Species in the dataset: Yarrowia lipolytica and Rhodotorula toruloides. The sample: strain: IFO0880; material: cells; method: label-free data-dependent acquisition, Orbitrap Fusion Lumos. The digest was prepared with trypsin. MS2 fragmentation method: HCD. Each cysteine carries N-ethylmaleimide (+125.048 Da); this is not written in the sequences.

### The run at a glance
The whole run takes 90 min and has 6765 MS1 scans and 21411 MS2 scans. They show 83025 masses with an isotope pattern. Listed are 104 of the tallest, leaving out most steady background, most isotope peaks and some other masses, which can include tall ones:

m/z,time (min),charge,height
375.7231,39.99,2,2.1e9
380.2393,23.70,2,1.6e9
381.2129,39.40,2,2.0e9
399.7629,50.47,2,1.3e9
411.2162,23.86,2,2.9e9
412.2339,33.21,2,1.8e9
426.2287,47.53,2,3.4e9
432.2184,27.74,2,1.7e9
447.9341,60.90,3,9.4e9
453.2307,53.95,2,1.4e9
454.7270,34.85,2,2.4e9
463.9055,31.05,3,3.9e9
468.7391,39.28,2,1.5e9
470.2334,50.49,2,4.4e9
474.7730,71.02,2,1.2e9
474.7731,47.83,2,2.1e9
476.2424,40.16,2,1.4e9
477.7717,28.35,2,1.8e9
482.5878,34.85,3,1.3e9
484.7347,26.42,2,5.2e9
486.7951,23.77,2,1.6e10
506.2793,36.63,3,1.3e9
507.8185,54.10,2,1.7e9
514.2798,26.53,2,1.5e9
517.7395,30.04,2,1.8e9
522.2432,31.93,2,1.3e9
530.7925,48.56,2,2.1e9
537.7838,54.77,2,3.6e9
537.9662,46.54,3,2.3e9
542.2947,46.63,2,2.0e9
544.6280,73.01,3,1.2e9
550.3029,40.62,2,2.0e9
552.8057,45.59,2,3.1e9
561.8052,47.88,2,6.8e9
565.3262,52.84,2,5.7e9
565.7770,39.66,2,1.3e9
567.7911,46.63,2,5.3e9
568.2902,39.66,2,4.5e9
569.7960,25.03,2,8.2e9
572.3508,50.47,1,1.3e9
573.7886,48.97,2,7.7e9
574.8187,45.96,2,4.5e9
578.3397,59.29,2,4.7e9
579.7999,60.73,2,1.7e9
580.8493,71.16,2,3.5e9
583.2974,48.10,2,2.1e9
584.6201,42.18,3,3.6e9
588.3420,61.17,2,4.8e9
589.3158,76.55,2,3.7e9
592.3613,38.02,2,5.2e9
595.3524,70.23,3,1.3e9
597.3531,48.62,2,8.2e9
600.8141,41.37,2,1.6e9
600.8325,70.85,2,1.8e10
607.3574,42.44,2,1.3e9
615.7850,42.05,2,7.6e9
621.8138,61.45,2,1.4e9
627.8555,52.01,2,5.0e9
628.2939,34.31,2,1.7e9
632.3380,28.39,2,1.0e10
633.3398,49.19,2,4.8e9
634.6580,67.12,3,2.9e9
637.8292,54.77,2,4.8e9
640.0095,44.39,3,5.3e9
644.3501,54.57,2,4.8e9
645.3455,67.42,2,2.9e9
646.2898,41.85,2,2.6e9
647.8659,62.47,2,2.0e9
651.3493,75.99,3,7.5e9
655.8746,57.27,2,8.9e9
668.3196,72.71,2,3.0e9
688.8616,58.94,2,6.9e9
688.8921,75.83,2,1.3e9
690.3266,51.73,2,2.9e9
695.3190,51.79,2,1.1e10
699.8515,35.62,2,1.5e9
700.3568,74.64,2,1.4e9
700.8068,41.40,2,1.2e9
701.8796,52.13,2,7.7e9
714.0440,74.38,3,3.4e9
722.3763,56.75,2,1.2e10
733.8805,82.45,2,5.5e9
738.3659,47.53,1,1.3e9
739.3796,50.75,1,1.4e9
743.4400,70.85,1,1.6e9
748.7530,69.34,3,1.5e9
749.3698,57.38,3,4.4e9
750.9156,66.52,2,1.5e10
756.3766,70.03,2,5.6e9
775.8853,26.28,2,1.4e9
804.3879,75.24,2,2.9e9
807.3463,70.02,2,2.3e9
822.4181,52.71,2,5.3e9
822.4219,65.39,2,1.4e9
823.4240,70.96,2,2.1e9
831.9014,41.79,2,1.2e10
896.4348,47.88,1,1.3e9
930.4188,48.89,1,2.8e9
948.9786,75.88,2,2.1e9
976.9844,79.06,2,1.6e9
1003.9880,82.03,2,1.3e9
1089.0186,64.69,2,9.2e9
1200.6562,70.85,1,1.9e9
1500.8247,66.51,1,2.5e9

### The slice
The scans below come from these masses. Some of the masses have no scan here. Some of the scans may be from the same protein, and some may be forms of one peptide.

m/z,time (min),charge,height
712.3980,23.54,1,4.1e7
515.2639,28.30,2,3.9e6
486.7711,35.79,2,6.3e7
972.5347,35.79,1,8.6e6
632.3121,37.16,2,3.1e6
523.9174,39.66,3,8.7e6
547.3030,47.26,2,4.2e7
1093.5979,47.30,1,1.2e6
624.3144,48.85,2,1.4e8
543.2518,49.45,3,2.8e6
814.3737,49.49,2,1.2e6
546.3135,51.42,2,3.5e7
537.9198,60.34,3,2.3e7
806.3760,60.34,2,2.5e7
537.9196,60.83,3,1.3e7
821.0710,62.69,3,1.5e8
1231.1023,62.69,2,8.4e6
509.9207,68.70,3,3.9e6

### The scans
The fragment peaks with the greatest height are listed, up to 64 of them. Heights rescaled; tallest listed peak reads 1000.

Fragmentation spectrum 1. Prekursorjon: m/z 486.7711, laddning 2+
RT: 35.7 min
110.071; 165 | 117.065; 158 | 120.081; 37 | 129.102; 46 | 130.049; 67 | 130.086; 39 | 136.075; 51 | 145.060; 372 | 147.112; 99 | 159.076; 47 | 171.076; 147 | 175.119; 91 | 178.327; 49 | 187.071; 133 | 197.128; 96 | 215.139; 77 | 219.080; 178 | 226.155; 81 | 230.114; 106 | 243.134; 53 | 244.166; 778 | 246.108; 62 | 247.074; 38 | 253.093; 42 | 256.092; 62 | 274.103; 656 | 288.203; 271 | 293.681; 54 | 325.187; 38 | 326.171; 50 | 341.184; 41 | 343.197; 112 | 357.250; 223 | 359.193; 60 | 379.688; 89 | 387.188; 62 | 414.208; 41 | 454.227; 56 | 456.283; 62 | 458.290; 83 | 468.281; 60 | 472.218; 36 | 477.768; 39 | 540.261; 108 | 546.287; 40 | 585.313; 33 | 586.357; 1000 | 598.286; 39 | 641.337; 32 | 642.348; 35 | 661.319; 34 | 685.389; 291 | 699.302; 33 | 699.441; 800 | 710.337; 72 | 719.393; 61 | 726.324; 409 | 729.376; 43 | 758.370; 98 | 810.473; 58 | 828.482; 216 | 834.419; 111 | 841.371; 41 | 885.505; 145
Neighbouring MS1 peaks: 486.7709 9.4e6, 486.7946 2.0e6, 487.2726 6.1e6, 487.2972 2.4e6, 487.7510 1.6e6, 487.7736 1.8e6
Peptide candidates: {"SGEITQLPK": "99%"}
Annotation:
110.071; 165 [?] | 117.065; 158 [a2] | 120.081; 37 [?] | 129.102; 46 [y1-H2O] | 130.049; 67 [?] | 130.086; 39 [y1-NH3] | 136.075; 51 [?] | 145.060; 372 [b2] | 147.112; 99 [y1] | 159.076; 47 [int. GE-CO] | 171.076; 147 [?] | 175.119; 91 [?] | 178.327; 49 [?] | 187.071; 133 [int. GE] | 197.128; 96 [int. IT-H2O] | 215.139; 77 [int. IT] | 219.080; 178 [?] | 226.155; 81 [y2-H2O] | 230.114; 106 [int. TQ] | 243.134; 53 [int. EI] | 244.166; 778 [y2] | 246.108; 62 [a3] | 247.074; 38 [?] | 253.093; 42 [?] | 256.092; 62 [b3-H2O] | 274.103; 656 [b3] | 288.203; 271 [?] | 293.681; 54 [y5 2+] | 325.187; 38 [int. ITQ-H2O] | 326.171; 50 [?] | 341.184; 41 [?] | 343.197; 112 [int. ITQ] | 357.250; 223 [y3] | 359.193; 60 [a4] | 379.688; 89 [?] | 387.188; 62 [b4] | 414.208; 41 [?] | 454.227; 56 [?] | 456.283; 62 [int. ITQL] | 458.290; 83 [?] | 468.281; 60 [y4-NH3] | 472.218; 36 [?] | 477.768; 39 [prec-H2O 2+] | 540.261; 108 [?] | 546.287; 40 [?] | 585.313; 33 [?] | 586.357; 1000 [y5] | 598.286; 39 [b6-H2O] | 641.337; 32 [?] | 642.348; 35 [?] | 661.319; 34 [?] | 685.389; 291 [?] | 699.302; 33 [?] | 699.441; 800 [y6] | 710.337; 72 [?] | 719.393; 61 [?] | 726.324; 409 [?] | 729.376; 43 [b7] | 758.370; 98 [?] | 810.473; 58 [y7-H2O] | 828.482; 216 [y7] | 834.419; 111 [?] | 841.371; 41 [?] | 885.505; 145 [y8]

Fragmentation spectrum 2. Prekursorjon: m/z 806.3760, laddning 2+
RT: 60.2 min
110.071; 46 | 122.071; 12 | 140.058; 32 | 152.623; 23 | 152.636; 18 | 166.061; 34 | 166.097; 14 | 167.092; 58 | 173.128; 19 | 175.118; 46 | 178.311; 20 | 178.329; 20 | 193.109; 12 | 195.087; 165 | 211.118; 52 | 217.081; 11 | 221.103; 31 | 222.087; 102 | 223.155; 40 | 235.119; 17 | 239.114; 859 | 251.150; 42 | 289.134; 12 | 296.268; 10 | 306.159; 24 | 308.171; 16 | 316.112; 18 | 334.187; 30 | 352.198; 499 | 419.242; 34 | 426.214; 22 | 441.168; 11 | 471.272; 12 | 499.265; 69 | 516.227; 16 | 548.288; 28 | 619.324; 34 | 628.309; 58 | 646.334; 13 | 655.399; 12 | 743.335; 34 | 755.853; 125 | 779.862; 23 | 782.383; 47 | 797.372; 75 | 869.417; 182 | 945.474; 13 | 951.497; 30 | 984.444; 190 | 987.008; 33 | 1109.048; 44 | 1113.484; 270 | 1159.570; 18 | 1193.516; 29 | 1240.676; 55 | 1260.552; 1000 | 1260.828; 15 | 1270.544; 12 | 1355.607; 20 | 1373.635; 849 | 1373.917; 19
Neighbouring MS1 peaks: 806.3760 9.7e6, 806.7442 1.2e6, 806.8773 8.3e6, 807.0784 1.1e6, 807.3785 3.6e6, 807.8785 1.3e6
Peptide candidates: {"THIFEDSYAEIMR": "99%"}
Annotation:
110.071; 46 [H immonium] | 122.071; 12 [?] | 140.058; 32 [?] | 152.623; 23 [?] | 152.636; 18 [?] | 166.061; 34 [?] | 166.097; 14 [?] | 167.092; 58 [?] | 173.128; 19 [?] | 175.118; 46 [y1] | 178.311; 20 [?] | 178.329; 20 [?] | 193.109; 12 [?] | 195.087; 165 [?] | 211.118; 52 [a2] | 217.081; 11 [?] | 221.103; 31 [b2-H2O] | 222.087; 102 [?] | 223.155; 40 [int. HI-CO] | 235.119; 17 [?] | 239.114; 859 [b2] | 251.150; 42 [int. HI] | 289.134; 12 [y2-NH3] | 296.268; 10 [?] | 306.159; 24 [y2] | 308.171; 16 [?] | 316.112; 18 [?] | 334.187; 30 [b3-H2O] | 352.198; 499 [b3] | 419.242; 34 [y3] | 426.214; 22 [?] | 441.168; 11 [?] | 471.272; 12 [a4] | 499.265; 69 [b4] | 516.227; 16 [?] | 548.288; 28 [y4] | 619.324; 34 [y5] | 628.309; 58 [b5] | 646.334; 13 [?] | 655.399; 12 [?] | 743.335; 34 [b6] | 755.853; 125 [y12 2+] | 779.862; 23 [?] | 782.383; 47 [y6] | 797.372; 75 [prec-H2O 2+] | 869.417; 182 [y7] | 945.474; 13 [?] | 951.497; 30 [?] | 984.444; 190 [y8] | 987.008; 33 [?] | 1109.048; 44 [?] | 1113.484; 270 [y9] | 1159.570; 18 [?] | 1193.516; 29 [b10] | 1240.676; 55 [?] | 1260.552; 1000 [y10] | 1260.828; 15 [?] | 1270.544; 12 [?] | 1355.607; 20 [?] | 1373.635; 849 [y11] | 1373.917; 19 [?]

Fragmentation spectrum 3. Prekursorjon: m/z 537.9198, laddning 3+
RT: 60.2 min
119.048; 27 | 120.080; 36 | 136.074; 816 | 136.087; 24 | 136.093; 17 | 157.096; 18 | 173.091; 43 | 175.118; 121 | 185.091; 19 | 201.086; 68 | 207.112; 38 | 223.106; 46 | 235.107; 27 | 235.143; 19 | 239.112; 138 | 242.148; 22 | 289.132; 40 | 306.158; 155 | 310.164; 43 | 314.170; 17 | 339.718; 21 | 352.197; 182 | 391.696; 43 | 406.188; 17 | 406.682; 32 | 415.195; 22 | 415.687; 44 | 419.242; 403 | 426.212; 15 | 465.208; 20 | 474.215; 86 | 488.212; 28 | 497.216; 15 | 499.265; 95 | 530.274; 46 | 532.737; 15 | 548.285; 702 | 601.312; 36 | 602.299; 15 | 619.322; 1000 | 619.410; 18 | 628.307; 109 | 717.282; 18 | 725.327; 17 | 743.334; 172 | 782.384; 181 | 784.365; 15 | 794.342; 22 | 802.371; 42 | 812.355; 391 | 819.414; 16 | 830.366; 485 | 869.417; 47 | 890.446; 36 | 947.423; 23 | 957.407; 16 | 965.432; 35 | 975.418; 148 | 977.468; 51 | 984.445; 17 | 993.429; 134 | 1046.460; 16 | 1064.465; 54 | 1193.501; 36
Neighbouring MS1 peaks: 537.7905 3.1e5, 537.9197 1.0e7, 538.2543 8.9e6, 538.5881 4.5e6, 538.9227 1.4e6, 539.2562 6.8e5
The same neutral mass as scan 2, in a different charge state and at about the same time. Recurring here: that scan's y1, y2, y3, y4, y5, y6, y7 and y8.
Peptide candidates: {"THIFEDSYAEIMR": "98%"}
Annotation:
119.048; 27 [?] | 120.080; 36 [F immonium] | 136.074; 816 [Y immonium] | 136.087; 24 [?] | 136.093; 17 [?] | 157.096; 18 [?] | 173.091; 43 [int. AE-CO] | 175.118; 121 [y1] | 185.091; 19 [?] | 201.086; 68 [int. AE] | 207.112; 38 [int. YA-CO] | 223.106; 46 [?] | 235.107; 27 [int. YA] | 235.143; 19 [?] | 239.112; 138 [b2] | 242.148; 22 [?] | 289.132; 40 [y2-NH3] | 306.158; 155 [y2] | 310.164; 43 [y5 2+] | 314.170; 17 [int. AEI] | 339.718; 21 [?] | 352.197; 182 [b3] | 391.696; 43 [y6 2+] | 406.188; 17 [?] | 406.682; 32 [b7-H2O 2+] | 415.195; 22 [?] | 415.687; 44 [b7 2+] | 419.242; 403 [y3] | 426.212; 15 [?] | 465.208; 20 [?] | 474.215; 86 [?] | 488.212; 28 [b8-H2O 2+] | 497.216; 15 [b8 2+] | 499.265; 95 [b4] | 530.274; 46 [y4-H2O] | 532.737; 15 [b9 2+] | 548.285; 702 [y4] | 601.312; 36 [y5-H2O] | 602.299; 15 [y5-NH3] | 619.322; 1000 [y5] | 619.410; 18 [?] | 628.307; 109 [b5] | 717.282; 18 [?] | 725.327; 17 [b6-H2O] | 743.334; 172 [b6] | 782.384; 181 [y6] | 784.365; 15 [?] | 794.342; 22 [?] | 802.371; 42 [a7] | 812.355; 391 [b7-H2O] | 819.414; 16 [?] | 830.366; 485 [b7] | 869.417; 47 [y7] | 890.446; 36 [?] | 947.423; 23 [?] | 957.407; 16 [?] | 965.432; 35 [a8] | 975.418; 148 [b8-H2O] | 977.468; 51 [?] | 984.445; 17 [y8] | 993.429; 134 [b8] | 1046.460; 16 [b9-H2O] | 1064.465; 54 [b9] | 1193.501; 36 [b10]

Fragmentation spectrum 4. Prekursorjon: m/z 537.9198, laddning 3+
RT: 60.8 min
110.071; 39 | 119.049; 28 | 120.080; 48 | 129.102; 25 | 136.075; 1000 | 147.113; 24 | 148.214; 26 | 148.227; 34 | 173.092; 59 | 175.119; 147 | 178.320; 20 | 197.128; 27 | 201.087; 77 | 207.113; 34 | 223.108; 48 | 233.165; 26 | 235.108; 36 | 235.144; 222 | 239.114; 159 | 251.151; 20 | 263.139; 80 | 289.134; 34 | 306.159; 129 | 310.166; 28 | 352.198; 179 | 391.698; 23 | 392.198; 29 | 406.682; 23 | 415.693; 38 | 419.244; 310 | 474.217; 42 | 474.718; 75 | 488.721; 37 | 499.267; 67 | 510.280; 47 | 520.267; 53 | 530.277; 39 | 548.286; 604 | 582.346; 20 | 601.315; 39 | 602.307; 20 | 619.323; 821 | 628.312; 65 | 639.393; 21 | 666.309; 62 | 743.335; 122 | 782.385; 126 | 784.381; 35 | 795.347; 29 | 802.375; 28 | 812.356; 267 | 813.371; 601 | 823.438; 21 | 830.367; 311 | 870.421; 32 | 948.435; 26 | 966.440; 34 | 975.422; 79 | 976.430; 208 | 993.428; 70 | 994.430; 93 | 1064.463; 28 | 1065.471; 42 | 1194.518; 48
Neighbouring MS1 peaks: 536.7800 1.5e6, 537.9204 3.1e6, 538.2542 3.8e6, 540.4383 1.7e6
The same precursor as scan 3. Shared peaks include that scan's y1, y2, y3, y4, y5, y5 2+, y6 and y6 2+.
Peptide candidates: {"THIFEDSYAEIMR": "99%"}
Annotation:
110.071; 39 [H immonium] | 119.049; 28 [?] | 120.080; 48 [F immonium] | 129.102; 25 [?] | 136.075; 1000 [Y immonium] | 147.113; 24 [?] | 148.214; 26 [?] | 148.227; 34 [?] | 173.092; 59 [int. AE-CO] | 175.119; 147 [y1] | 178.320; 20 [?] | 197.128; 27 [?] | 201.087; 77 [int. AE] | 207.113; 34 [int. YA-CO] | 223.108; 48 [?] | 233.165; 26 [?] | 235.108; 36 [int. YA] | 235.144; 222 [?] | 239.114; 159 [b2] | 251.151; 20 [int. HI] | 263.139; 80 [?] | 289.134; 34 [y2-NH3] | 306.159; 129 [y2] | 310.166; 28 [y5 2+] | 352.198; 179 [b3] | 391.698; 23 [y6 2+] | 392.198; 29 [?] | 406.682; 23 [b7-H2O 2+] | 415.693; 38 [?] | 419.244; 310 [y3] | 474.217; 42 [?] | 474.718; 75 [?] | 488.721; 37 [?] | 499.267; 67 [b4] | 510.280; 47 [?] | 520.267; 53 [?] | 530.277; 39 [y4-H2O] | 548.286; 604 [y4] | 582.346; 20 [?] | 601.315; 39 [y5-H2O] | 602.307; 20 [?] | 619.323; 821 [y5] | 628.312; 65 [b5] | 639.393; 21 [?] | 666.309; 62 [?] | 743.335; 122 [b6] | 782.385; 126 [y6] | 784.381; 35 [?] | 795.347; 29 [?] | 802.375; 28 [a7] | 812.356; 267 [b7-H2O] | 813.371; 601 [?] | 823.438; 21 [?] | 830.367; 311 [b7] | 870.421; 32 [?] | 948.435; 26 [?] | 966.440; 34 [y8-H2O] | 975.422; 79 [b8-H2O] | 976.430; 208 [?] | 993.428; 70 [b8] | 994.430; 93 [?] | 1064.463; 28 [b9] | 1065.471; 42 [?] | 1194.518; 48 [?]

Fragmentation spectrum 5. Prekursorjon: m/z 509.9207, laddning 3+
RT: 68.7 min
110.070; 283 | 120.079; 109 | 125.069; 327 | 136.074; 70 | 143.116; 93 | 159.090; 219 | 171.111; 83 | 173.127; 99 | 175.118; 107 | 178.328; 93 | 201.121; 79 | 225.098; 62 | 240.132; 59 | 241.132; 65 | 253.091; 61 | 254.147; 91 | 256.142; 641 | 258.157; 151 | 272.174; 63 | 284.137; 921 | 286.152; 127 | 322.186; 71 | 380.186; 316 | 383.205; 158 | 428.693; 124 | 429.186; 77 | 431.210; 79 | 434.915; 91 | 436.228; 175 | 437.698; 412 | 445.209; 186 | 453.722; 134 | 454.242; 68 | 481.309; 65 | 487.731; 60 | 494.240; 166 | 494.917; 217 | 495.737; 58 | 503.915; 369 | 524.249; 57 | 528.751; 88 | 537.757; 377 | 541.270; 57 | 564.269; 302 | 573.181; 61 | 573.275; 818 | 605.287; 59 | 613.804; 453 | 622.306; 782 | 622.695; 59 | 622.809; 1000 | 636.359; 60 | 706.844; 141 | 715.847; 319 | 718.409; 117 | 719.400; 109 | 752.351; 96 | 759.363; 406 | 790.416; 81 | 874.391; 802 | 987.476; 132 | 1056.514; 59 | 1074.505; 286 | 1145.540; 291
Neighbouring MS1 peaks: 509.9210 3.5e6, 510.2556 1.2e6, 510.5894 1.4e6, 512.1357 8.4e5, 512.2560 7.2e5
Peptide candidates: {"PWVASIDHWNFR": "99%"}
Annotation:
110.070; 283 [H immonium] | 120.079; 109 [F immonium] | 125.069; 327 [?] | 136.074; 70 [?] | 143.116; 93 [int. VA-CO] | 159.090; 219 [W immonium] | 171.111; 83 [int. VA] | 173.127; 99 [int. SI-CO] | 175.118; 107 [y1] | 178.328; 93 [?] | 201.121; 79 [int. SI] | 225.098; 62 [int. DH-CO] | 240.132; 59 [?] | 241.132; 65 [?] | 253.091; 61 [int. DH] | 254.147; 91 [?] | 256.142; 641 [a2] | 258.157; 151 [int. WV-CO] | 272.174; 63 [?] | 284.137; 921 [b2] | 286.152; 127 [int. WV] | 322.186; 71 [y2] | 380.186; 316 [y5 2+] | 383.205; 158 [b3] | 428.693; 124 [y6-H2O 2+] | 429.186; 77 [y6-NH3 2+] | 431.210; 79 [?] | 434.915; 91 [?] | 436.228; 175 [y3] | 437.698; 412 [y6 2+] | 445.209; 186 [?] | 453.722; 134 [b8 2+] | 454.242; 68 [b4] | 481.309; 65 [?] | 487.731; 60 [?] | 494.240; 166 [y7 2+] | 494.917; 217 [?] | 495.737; 58 [?] | 503.915; 369 [prec-H2O 3+] | 524.249; 57 [?] | 528.751; 88 [y8-H2O 2+] | 537.757; 377 [y8 2+] | 541.270; 57 [b5] | 564.269; 302 [y9-H2O 2+] | 573.181; 61 [?] | 573.275; 818 [y9 2+] | 605.287; 59 [?] | 613.804; 453 [y10-H2O 2+] | 622.306; 782 [y4] | 622.695; 59 [?] | 622.809; 1000 [y10 2+] | 636.359; 60 [?] | 706.844; 141 [y11-H2O 2+] | 715.847; 319 [y11 2+] | 718.409; 117 [?] | 719.400; 109 [?] | 752.351; 96 [?] | 759.363; 406 [y5] | 790.416; 81 [?] | 874.391; 802 [y6] | 987.476; 132 [y7] | 1056.514; 59 [?] | 1074.505; 286 [y8] | 1145.540; 291 [y9]

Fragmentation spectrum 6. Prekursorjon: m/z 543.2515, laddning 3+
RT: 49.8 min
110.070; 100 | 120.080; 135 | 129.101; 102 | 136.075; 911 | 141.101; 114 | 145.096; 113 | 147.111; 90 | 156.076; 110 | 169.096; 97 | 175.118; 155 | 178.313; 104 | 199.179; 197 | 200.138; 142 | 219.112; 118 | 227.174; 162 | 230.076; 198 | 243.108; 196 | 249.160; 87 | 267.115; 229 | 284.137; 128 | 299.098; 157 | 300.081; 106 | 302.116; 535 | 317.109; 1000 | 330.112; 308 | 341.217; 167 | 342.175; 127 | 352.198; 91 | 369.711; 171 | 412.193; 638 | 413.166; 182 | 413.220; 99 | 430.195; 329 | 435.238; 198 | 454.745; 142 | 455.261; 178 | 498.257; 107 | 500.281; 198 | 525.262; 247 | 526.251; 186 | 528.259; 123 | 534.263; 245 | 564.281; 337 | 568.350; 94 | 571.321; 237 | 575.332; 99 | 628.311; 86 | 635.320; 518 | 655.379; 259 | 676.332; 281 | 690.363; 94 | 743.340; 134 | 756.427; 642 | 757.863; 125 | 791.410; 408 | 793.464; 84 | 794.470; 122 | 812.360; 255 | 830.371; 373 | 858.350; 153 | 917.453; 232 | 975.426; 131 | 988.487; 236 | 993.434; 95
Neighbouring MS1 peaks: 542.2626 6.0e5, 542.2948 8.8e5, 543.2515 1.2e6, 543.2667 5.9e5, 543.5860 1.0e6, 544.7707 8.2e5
Against scan 3, the neutral mass is about 16.00 Da heavier. Recurring here: that scan's b3, b5, b6, b7, b8 and y1. Shifted by that mass: that scan's y3 to 435.24, y4 to 564.28, y5 to 635.32.
Peptide candidates: {"THIFEDSYAEIM(ox)R": "99%"}
Annotation:
110.070; 100 [H immonium] | 120.080; 135 [F immonium] | 129.101; 102 [?] | 136.075; 911 [Y immonium] | 141.101; 114 [?] | 145.096; 113 [?] | 147.111; 90 [?] | 156.076; 110 [?] | 169.096; 97 [?] | 175.118; 155 [y1] | 178.313; 104 [?] | 199.179; 197 [?] | 200.138; 142 [?] | 219.112; 118 [?] | 227.174; 162 [?] | 230.076; 198 [?] | 243.108; 196 [?] | 249.160; 87 [?] | 267.115; 229 [?] | 284.137; 128 [?] | 299.098; 157 [?] | 300.081; 106 [?] | 302.116; 535 [?] | 317.109; 1000 [?] | 330.112; 308 [?] | 341.217; 167 [?] | 342.175; 127 [?] | 352.198; 91 [b3] | 369.711; 171 [?] | 412.193; 638 [?] | 413.166; 182 [?] | 413.220; 99 [?] | 430.195; 329 [?] | 435.238; 198 [y3] | 454.745; 142 [?] | 455.261; 178 [?] | 498.257; 107 [?] | 500.281; 198 [y4-CH4SO] | 525.262; 247 [?] | 526.251; 186 [?] | 528.259; 123 [?] | 534.263; 245 [?] | 564.281; 337 [y4] | 568.350; 94 [?] | 571.321; 237 [y5-CH4SO] | 575.332; 99 [?] | 628.311; 86 [b5] | 635.320; 518 [y5] | 655.379; 259 [?] | 676.332; 281 [?] | 690.363; 94 [?] | 743.340; 134 [b6] | 756.427; 642 [?] | 757.863; 125 [?] | 791.410; 408 [?] | 793.464; 84 [?] | 794.470; 122 [?] | 812.360; 255 [b7-H2O] | 830.371; 373 [b7] | 858.350; 153 [?] | 917.453; 232 [?] | 975.426; 131 [b8-H2O] | 988.487; 236 [?] | 993.434; 95 [b8]

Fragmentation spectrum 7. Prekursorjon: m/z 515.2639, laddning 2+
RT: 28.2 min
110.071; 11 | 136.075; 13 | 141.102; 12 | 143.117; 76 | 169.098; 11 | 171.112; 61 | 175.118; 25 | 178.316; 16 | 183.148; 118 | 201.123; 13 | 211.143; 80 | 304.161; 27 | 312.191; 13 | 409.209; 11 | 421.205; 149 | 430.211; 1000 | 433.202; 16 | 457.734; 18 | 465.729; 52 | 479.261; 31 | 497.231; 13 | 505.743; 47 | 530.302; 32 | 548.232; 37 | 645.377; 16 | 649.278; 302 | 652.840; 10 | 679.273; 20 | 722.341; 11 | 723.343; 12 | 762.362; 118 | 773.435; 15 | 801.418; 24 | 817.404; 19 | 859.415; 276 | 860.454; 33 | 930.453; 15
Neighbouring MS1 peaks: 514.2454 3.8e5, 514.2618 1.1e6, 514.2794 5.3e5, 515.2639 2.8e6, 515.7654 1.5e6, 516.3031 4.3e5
Peptide candidates: {"VAPLTDEER": "99%"}
Annotation:
110.071; 11 [?] | 136.075; 13 [?] | 141.102; 12 [int. AP-CO] | 143.117; 76 [a2] | 169.098; 11 [int. AP] | 171.112; 61 [b2] | 175.118; 25 [y1] | 178.316; 16 [?] | 183.148; 118 [int. PL-CO] | 201.123; 13 [?] | 211.143; 80 [int. PL] | 304.161; 27 [y2] | 312.191; 13 [int. PLT] | 409.209; 11 [?] | 421.205; 149 [y7-H2O 2+] | 430.211; 1000 [y7 2+] | 433.202; 16 [y3] | 457.734; 18 [?] | 465.729; 52 [y8 2+] | 479.261; 31 [?] | 497.231; 13 [?] | 505.743; 47 [?] | 530.302; 32 [?] | 548.232; 37 [y4] | 645.377; 16 [?] | 649.278; 302 [y5] | 652.840; 10 [?] | 679.273; 20 [?] | 722.341; 11 [?] | 723.343; 12 [?] | 762.362; 118 [y6] | 773.435; 15 [?] | 801.418; 24 [?] | 817.404; 19 [?] | 859.415; 276 [y7] | 860.454; 33 [?] | 930.453; 15 [y8]

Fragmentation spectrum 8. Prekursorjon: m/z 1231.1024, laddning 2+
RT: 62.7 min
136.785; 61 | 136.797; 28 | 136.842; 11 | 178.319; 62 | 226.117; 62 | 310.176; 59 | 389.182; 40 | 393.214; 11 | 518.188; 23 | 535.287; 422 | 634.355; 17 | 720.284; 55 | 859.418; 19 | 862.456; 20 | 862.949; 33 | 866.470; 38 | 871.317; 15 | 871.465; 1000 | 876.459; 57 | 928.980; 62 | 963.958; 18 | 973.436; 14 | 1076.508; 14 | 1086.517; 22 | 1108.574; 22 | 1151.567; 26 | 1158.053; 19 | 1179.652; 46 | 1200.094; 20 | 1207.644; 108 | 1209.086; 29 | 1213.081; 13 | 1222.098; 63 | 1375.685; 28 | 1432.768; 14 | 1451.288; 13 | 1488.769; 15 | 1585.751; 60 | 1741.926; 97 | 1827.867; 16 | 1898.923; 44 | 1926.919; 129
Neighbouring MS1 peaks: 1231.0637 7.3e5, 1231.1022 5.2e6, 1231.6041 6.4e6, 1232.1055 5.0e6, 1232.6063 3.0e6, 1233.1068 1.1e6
Peptide candidates: {"TTTWDDPRLPSSLDQNVPQYK": "90%"}
Annotation:
136.785; 61 [?] | 136.797; 28 [?] | 136.842; 11 [?] | 178.319; 62 [?] | 226.117; 62 [int. PQ] | 310.176; 59 [y2] | 389.182; 40 [int. TTW] | 393.214; 11 [?] | 518.188; 23 [int. TWDD] | 535.287; 422 [y4] | 634.355; 17 [y5] | 720.284; 55 [b6] | 859.418; 19 [?] | 862.456; 20 [y15-H2O 2+] | 862.949; 33 [y15-NH3 2+] | 866.470; 38 [?] | 871.317; 15 [?] | 871.465; 1000 [y15 2+] | 876.459; 57 [y7] | 928.980; 62 [y16 2+] | 963.958; 18 [b17 2+] | 973.436; 14 [b8] | 1076.508; 14 [?] | 1086.517; 22 [b9] | 1108.574; 22 [?] | 1151.567; 26 [?] | 1158.053; 19 [b20 2+] | 1179.652; 46 [?] | 1200.094; 20 [?] | 1207.644; 108 [?] | 1209.086; 29 [?] | 1213.081; 13 [?] | 1222.098; 63 [prec-H2O 2+] | 1375.685; 28 [y12] | 1432.768; 14 [?] | 1451.288; 13 [?] | 1488.769; 15 [y13] | 1585.751; 60 [b14] | 1741.926; 97 [y15] | 1827.867; 16 [?] | 1898.923; 44 [a17] | 1926.919; 129 [b17]

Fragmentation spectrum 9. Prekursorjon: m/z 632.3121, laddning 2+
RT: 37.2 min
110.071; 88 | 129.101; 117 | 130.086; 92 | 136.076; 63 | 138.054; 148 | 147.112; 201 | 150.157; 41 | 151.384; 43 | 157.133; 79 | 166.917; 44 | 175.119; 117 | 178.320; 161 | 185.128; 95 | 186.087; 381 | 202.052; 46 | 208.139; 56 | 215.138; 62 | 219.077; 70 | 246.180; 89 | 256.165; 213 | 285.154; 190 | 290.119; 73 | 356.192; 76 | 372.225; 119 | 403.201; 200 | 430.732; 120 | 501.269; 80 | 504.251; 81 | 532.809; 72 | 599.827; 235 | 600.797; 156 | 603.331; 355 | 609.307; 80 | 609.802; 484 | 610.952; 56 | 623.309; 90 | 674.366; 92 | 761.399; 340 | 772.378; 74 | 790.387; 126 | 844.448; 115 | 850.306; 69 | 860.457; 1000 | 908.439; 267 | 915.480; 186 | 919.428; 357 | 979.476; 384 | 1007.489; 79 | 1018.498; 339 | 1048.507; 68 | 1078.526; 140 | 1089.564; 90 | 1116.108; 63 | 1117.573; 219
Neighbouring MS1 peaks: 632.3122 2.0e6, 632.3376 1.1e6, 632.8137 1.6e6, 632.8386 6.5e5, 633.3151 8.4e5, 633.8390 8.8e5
Peptide candidates: {"ANVAM(ox)SAPIMSR": "99%"}
Annotation:
110.071; 88 [?] | 129.101; 117 [?] | 130.086; 92 [?] | 136.076; 63 [?] | 138.054; 148 [?] | 147.112; 201 [?] | 150.157; 41 [?] | 151.384; 43 [?] | 157.133; 79 [?] | 166.917; 44 [?] | 175.119; 117 [y1] | 178.320; 161 [?] | 185.128; 95 [?] | 186.087; 381 [b2] | 202.052; 46 [?] | 208.139; 56 [?] | 215.138; 62 [?] | 219.077; 70 [?] | 246.180; 89 [?] | 256.165; 213 [?] | 285.154; 190 [b3] | 290.119; 73 [?] | 356.192; 76 [b4] | 372.225; 119 [?] | 403.201; 200 [?] | 430.732; 120 [?] | 501.269; 80 [?] | 504.251; 81 [?] | 532.809; 72 [?] | 599.827; 235 [?] | 600.797; 156 [?] | 603.331; 355 [y5] | 609.307; 80 [?] | 609.802; 484 [?] | 610.952; 56 [?] | 623.309; 90 [prec-H2O 2+] | 674.366; 92 [y6] | 761.399; 340 [y7] | 772.378; 74 [?] | 790.387; 126 [?] | 844.448; 115 [?] | 850.306; 69 [?] | 860.457; 1000 [?] | 908.439; 267 [y8] | 915.480; 186 [?] | 919.428; 357 [?] | 979.476; 384 [y9] | 1007.489; 79 [?] | 1018.498; 339 [?] | 1048.507; 68 [?] | 1078.526; 140 [y10] | 1089.564; 90 [?] | 1116.108; 63 [?] | 1117.573; 219 [?]

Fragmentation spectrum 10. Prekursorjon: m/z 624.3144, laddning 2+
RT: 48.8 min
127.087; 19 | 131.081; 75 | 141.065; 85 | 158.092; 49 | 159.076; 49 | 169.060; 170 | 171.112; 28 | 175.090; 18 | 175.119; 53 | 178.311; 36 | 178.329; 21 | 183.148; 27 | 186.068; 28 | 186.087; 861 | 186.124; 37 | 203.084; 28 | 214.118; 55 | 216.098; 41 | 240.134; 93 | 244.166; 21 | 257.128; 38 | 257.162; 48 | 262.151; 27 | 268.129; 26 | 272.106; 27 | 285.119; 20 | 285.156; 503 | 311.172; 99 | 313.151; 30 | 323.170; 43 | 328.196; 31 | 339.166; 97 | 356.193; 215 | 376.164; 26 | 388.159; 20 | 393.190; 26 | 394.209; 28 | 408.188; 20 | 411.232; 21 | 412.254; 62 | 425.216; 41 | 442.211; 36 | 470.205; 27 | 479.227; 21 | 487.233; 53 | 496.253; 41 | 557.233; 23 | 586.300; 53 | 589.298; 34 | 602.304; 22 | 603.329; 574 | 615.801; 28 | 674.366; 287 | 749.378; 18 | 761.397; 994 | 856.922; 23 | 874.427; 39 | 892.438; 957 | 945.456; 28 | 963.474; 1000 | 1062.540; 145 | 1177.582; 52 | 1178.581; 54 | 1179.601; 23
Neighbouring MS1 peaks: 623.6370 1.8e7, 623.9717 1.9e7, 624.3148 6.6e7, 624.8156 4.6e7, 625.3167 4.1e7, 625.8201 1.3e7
Against scan 9, the neutral mass is about 16.00 Da lighter. Recurring here: scan 9's b2, b3, b4, y1, y5, y6 and y7. Moved by the same mass: that scan's y8 to 892.44, y9 to 963.47, y10 to 1062.54.
Peptide candidates: {"ANVAMSAPIMSR": "99%"}
Annotation:
127.087; 19 [?] | 131.081; 75 [int. SA-CO] | 141.065; 85 [int. SA-H2O] | 158.092; 49 [a2] | 159.076; 49 [int. SA] | 169.060; 170 [b2-NH3] | 171.112; 28 [int. VA] | 175.090; 18 [int. AM-CO] | 175.119; 53 [y1] | 178.311; 36 [?] | 178.329; 21 [?] | 183.148; 27 [?] | 186.068; 28 [?] | 186.087; 861 [b2] | 186.124; 37 [int. NV-CO] | 203.084; 28 [int. AM] | 214.118; 55 [int. NV] | 216.098; 41 [?] | 240.134; 93 [?] | 244.166; 21 [?] | 257.128; 38 [?] | 257.162; 48 [a3] | 262.151; 27 [y2] | 268.129; 26 [b3-NH3] | 272.106; 27 [?] | 285.119; 20 [?] | 285.156; 503 [b3] | 311.172; 99 [?] | 313.151; 30 [?] | 323.170; 43 [?] | 328.196; 31 [a4] | 339.166; 97 [b4-NH3] | 356.193; 215 [b4] | 376.164; 26 [y3-NH3] | 388.159; 20 [?] | 393.190; 26 [y3] | 394.209; 28 [?] | 408.188; 20 [?] | 411.232; 21 [?] | 412.254; 62 [?] | 425.216; 41 [?] | 442.211; 36 [?] | 470.205; 27 [b5-NH3] | 479.227; 21 [?] | 487.233; 53 [b5] | 496.253; 41 [?] | 557.233; 23 [b6-NH3] | 586.300; 53 [y5-NH3] | 589.298; 34 [?] | 602.304; 22 [?] | 603.329; 574 [y5] | 615.801; 28 [prec-NH3 2+] | 674.366; 287 [y6] | 749.378; 18 [?] | 761.397; 994 [y7] | 856.922; 23 [?] | 874.427; 39 [y8-H2O] | 892.438; 957 [y8] | 945.456; 28 [y9-H2O] | 963.474; 1000 [y9] | 1062.540; 145 [y10] | 1177.582; 52 [?] | 1178.581; 54 [?] | 1179.601; 23 [?]

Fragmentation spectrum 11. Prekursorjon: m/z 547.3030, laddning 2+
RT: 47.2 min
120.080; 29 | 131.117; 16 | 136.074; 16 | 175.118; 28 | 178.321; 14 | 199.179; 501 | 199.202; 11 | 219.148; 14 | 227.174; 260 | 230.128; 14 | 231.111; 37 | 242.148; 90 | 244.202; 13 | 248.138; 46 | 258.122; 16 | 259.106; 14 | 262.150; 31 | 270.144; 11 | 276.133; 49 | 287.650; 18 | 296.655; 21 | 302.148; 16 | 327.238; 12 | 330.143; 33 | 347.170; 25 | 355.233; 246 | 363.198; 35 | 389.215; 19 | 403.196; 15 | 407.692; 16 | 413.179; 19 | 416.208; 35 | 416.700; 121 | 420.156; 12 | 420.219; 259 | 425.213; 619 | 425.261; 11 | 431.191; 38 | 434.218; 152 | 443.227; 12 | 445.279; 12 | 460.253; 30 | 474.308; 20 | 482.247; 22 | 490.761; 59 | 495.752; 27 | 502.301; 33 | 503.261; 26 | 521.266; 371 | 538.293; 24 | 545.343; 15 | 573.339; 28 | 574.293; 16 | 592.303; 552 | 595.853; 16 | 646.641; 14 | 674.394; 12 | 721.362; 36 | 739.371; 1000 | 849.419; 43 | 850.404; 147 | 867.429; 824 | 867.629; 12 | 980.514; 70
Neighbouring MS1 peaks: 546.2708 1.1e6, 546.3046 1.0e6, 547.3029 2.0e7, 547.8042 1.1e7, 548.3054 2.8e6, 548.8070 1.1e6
Peptide candidates: {"LLQFATGTSR": "99%"}
Annotation:
120.080; 29 [F immonium] | 131.117; 16 [?] | 136.074; 16 [?] | 175.118; 28 [y1] | 178.321; 14 [?] | 199.179; 501 [a2] | 199.202; 11 [?] | 219.148; 14 [?] | 227.174; 260 [b2] | 230.128; 14 [?] | 231.111; 37 [?] | 242.148; 90 [int. LQ] | 244.202; 13 [?] | 248.138; 46 [int. QF-CO] | 258.122; 16 [?] | 259.106; 14 [?] | 262.150; 31 [y2] | 270.144; 11 [?] | 276.133; 49 [int. QF] | 287.650; 18 [y6-H2O 2+] | 296.655; 21 [y6 2+] | 302.148; 16 [?] | 327.238; 12 [a3] | 330.143; 33 [?] | 347.170; 25 [int. QFA] | 355.233; 246 [b3] | 363.198; 35 [y3] | 389.215; 19 [int. LQF] | 403.196; 15 [y4-NH3] | 407.692; 16 [?] | 413.179; 19 [?] | 416.208; 35 [?] | 416.700; 121 [?] | 420.156; 12 [?] | 420.219; 259 [y4] | 425.213; 619 [y8-H2O 2+] | 425.261; 11 [?] | 431.191; 38 [?] | 434.218; 152 [y8 2+] | 443.227; 12 [?] | 445.279; 12 [?] | 460.253; 30 [int. LQFA] | 474.308; 20 [a4] | 482.247; 22 [y9-NH3 2+] | 490.761; 59 [y9 2+] | 495.752; 27 [?] | 502.301; 33 [b4] | 503.261; 26 [y5-H2O] | 521.266; 371 [y5] | 538.293; 24 [prec-H2O 2+] | 545.343; 15 [a5] | 573.339; 28 [b5] | 574.293; 16 [y6-H2O] | 592.303; 552 [y6] | 595.853; 16 [?] | 646.641; 14 [?] | 674.394; 12 [?] | 721.362; 36 [y7-H2O] | 739.371; 1000 [y7] | 849.419; 43 [y8-H2O] | 850.404; 147 [y8-NH3] | 867.429; 824 [y8] | 867.629; 12 [?] | 980.514; 70 [y9]

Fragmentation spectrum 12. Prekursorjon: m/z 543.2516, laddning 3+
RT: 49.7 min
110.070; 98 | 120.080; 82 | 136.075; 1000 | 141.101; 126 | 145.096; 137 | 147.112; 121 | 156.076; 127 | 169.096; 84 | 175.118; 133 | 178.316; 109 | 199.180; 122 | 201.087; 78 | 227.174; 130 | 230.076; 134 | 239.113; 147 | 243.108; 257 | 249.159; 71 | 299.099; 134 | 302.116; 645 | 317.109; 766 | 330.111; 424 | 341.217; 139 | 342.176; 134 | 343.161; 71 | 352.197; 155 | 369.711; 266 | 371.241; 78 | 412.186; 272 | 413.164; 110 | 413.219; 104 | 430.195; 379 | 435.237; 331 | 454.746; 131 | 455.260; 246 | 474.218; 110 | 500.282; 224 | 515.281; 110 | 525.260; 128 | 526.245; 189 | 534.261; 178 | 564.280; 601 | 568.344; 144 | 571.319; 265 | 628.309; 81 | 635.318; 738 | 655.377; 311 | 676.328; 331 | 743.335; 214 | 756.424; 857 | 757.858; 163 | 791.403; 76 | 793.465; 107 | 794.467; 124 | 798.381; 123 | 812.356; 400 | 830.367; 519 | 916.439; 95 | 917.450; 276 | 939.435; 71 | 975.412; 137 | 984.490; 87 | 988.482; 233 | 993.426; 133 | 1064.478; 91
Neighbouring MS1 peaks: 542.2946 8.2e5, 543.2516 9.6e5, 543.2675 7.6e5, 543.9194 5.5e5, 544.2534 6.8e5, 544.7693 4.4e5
The same precursor as scan 6 and at about the same time. Recurring here: scan 6's b5, b6, b7, b8, y1, y3, y4 and y5.
Peptide candidates: {"THIFEDSYAEIM(ox)R": "99%"}
Annotation:
110.070; 98 [H immonium] | 120.080; 82 [F immonium] | 136.075; 1000 [Y immonium] | 141.101; 126 [?] | 145.096; 137 [?] | 147.112; 121 [?] | 156.076; 127 [?] | 169.096; 84 [?] | 175.118; 133 [y1] | 178.316; 109 [?] | 199.180; 122 [?] | 201.087; 78 [?] | 227.174; 130 [?] | 230.076; 134 [?] | 239.113; 147 [b2] | 243.108; 257 [?] | 249.159; 71 [?] | 299.099; 134 [?] | 302.116; 645 [?] | 317.109; 766 [?] | 330.111; 424 [?] | 341.217; 139 [?] | 342.176; 134 [?] | 343.161; 71 [?] | 352.197; 155 [b3] | 369.711; 266 [?] | 371.241; 78 [y3-CH4SO] | 412.186; 272 [?] | 413.164; 110 [?] | 413.219; 104 [?] | 430.195; 379 [?] | 435.237; 331 [y3] | 454.746; 131 [?] | 455.260; 246 [?] | 474.218; 110 [?] | 500.282; 224 [y4-CH4SO] | 515.281; 110 [?] | 525.260; 128 [?] | 526.245; 189 [?] | 534.261; 178 [?] | 564.280; 601 [y4] | 568.344; 144 [?] | 571.319; 265 [y5-CH4SO] | 628.309; 81 [b5] | 635.318; 738 [y5] | 655.377; 311 [?] | 676.328; 331 [?] | 743.335; 214 [b6] | 756.424; 857 [?] | 757.858; 163 [?] | 791.403; 76 [?] | 793.465; 107 [?] | 794.467; 124 [?] | 798.381; 123 [y6] | 812.356; 400 [b7-H2O] | 830.367; 519 [b7] | 916.439; 95 [?] | 917.450; 276 [?] | 939.435; 71 [?] | 975.412; 137 [b8-H2O] | 984.490; 87 [?] | 988.482; 233 [?] | 993.426; 133 [b8] | 1064.478; 91 [?]

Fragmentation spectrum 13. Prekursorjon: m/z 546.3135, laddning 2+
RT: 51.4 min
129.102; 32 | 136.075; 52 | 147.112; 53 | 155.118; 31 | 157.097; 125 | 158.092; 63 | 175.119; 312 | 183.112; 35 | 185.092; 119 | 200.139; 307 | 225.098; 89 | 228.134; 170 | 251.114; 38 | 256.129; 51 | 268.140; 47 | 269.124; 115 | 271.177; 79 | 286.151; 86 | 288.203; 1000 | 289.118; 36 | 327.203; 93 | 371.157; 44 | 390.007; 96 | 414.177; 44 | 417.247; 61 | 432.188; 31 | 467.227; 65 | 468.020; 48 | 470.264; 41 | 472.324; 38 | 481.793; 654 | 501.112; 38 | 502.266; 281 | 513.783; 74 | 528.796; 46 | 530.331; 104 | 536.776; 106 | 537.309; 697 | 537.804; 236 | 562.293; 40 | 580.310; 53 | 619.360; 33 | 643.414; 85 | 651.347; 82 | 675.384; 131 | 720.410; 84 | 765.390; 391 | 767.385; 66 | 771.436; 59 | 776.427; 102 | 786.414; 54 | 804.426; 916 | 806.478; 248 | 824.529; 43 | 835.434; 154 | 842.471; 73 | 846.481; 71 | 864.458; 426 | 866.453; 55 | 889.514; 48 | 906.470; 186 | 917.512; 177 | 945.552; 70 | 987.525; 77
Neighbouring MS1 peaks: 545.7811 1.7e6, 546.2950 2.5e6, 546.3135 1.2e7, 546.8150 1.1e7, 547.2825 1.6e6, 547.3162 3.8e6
Peptide candidates: {"ERYLLELR": "99%"}
Annotation:
129.102; 32 [?] | 136.075; 52 [Y immonium] | 147.112; 53 [?] | 155.118; 31 [?] | 157.097; 125 [?] | 158.092; 63 [y1-NH3] | 175.119; 312 [y1] | 183.112; 35 [?] | 185.092; 119 [?] | 200.139; 307 [?] | 225.098; 89 [?] | 228.134; 170 [?] | 251.114; 38 [?] | 256.129; 51 [?] | 268.140; 47 [b2-H2O] | 269.124; 115 [b2-NH3] | 271.177; 79 [y2-NH3] | 286.151; 86 [b2] | 288.203; 1000 [y2] | 289.118; 36 [?] | 327.203; 93 [?] | 371.157; 44 [?] | 390.007; 96 [?] | 414.177; 44 [?] | 417.247; 61 [y3] | 432.188; 31 [b3-NH3] | 467.227; 65 [?] | 468.020; 48 [?] | 470.264; 41 [?] | 472.324; 38 [?] | 481.793; 654 [y7 2+] | 501.112; 38 [?] | 502.266; 281 [?] | 513.783; 74 [?] | 528.796; 46 [?] | 530.331; 104 [y4] | 536.776; 106 [?] | 537.309; 697 [prec-H2O 2+] | 537.804; 236 [prec-NH3 2+] | 562.293; 40 [?] | 580.310; 53 [?] | 619.360; 33 [?] | 643.414; 85 [y5] | 651.347; 82 [?] | 675.384; 131 [b5] | 720.410; 84 [?] | 765.390; 391 [?] | 767.385; 66 [?] | 771.436; 59 [?] | 776.427; 102 [a6] | 786.414; 54 [b6-H2O] | 804.426; 916 [b6] | 806.478; 248 [y6] | 824.529; 43 [?] | 835.434; 154 [?] | 842.471; 73 [?] | 846.481; 71 [?] | 864.458; 426 [?] | 866.453; 55 [?] | 889.514; 48 [a7] | 906.470; 186 [?] | 917.512; 177 [b7] | 945.552; 70 [y7-NH3] | 987.525; 77 [?]

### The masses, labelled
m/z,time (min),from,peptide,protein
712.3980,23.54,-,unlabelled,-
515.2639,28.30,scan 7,VAPLTDEER,Peptidase M20 dimerisation domain-containing protein (A0A2T0A026)
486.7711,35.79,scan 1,SGEITQLPK,E3 ubiquitin-protein ligase (A0A511KGY4)
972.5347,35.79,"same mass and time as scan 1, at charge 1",SGEITQLPK,E3 ubiquitin-protein ligase (A0A511KGY4)
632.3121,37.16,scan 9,ANVAM(ox)SAPIMSR,DNA replication licensing factor MCM6 (A0A2T0A5L5)
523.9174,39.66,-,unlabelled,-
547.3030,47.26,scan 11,LLQFATGTSR,E3 ubiquitin-protein ligase (A0A511KGY4)
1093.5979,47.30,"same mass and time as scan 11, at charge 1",LLQFATGTSR,E3 ubiquitin-protein ligase (A0A511KGY4)
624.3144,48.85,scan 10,ANVAMSAPIMSR,DNA replication licensing factor MCM6 (A0A2T0A5L5)
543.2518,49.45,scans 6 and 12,THIFEDSYAEIM(ox)R,E3 ubiquitin-protein ligase (A0A511KGY4)
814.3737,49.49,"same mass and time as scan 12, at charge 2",THIFEDSYAEIM(ox)R,E3 ubiquitin-protein ligase (A0A511KGY4)
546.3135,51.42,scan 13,ERYLLELR,DNA replication licensing factor MCM6 (A0A2T0A5L5)
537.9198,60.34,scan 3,THIFEDSYAEIMR,E3 ubiquitin-protein ligase (A0A511KGY4)
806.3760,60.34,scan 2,THIFEDSYAEIMR,E3 ubiquitin-protein ligase (A0A511KGY4)
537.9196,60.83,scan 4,THIFEDSYAEIMR,E3 ubiquitin-protein ligase (A0A511KGY4)
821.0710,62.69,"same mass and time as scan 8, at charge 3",TTTWDDPRLPSSLDQNVPQYK,E3 ubiquitin-protein ligase (A0A511KGY4)
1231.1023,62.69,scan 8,TTTWDDPRLPSSLDQNVPQYK,E3 ubiquitin-protein ligase (A0A511KGY4)
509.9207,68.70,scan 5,PWVASIDHWNFR,Peptidase M20 dimerisation domain-containing protein (A0A2T0A026)

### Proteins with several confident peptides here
- Scans 1, 2, 3, 4, 6, 8, 11 and 12: 4 peptides of E3 ubiquitin-protein ligase (Rt10032_c08g3629, A0A511KGY4). These scans cover residues 424-444, 474-486, 751-760 and 783-791 of its 827 residues.
- Scans 5 and 7: 2 peptides of Peptidase M20 dimerisation domain-containing protein (AAT19DRAFT_10210, A0A2T0A026). These scans cover residues 266-274 and 384-395 of its 477 residues.
- Scans 9, 10 and 13: 2 peptides of DNA replication licensing factor MCM6 (AAT19DRAFT_16051, A0A2T0A5L5). These scans cover residues 606-617 and 875-882 of its 917 residues.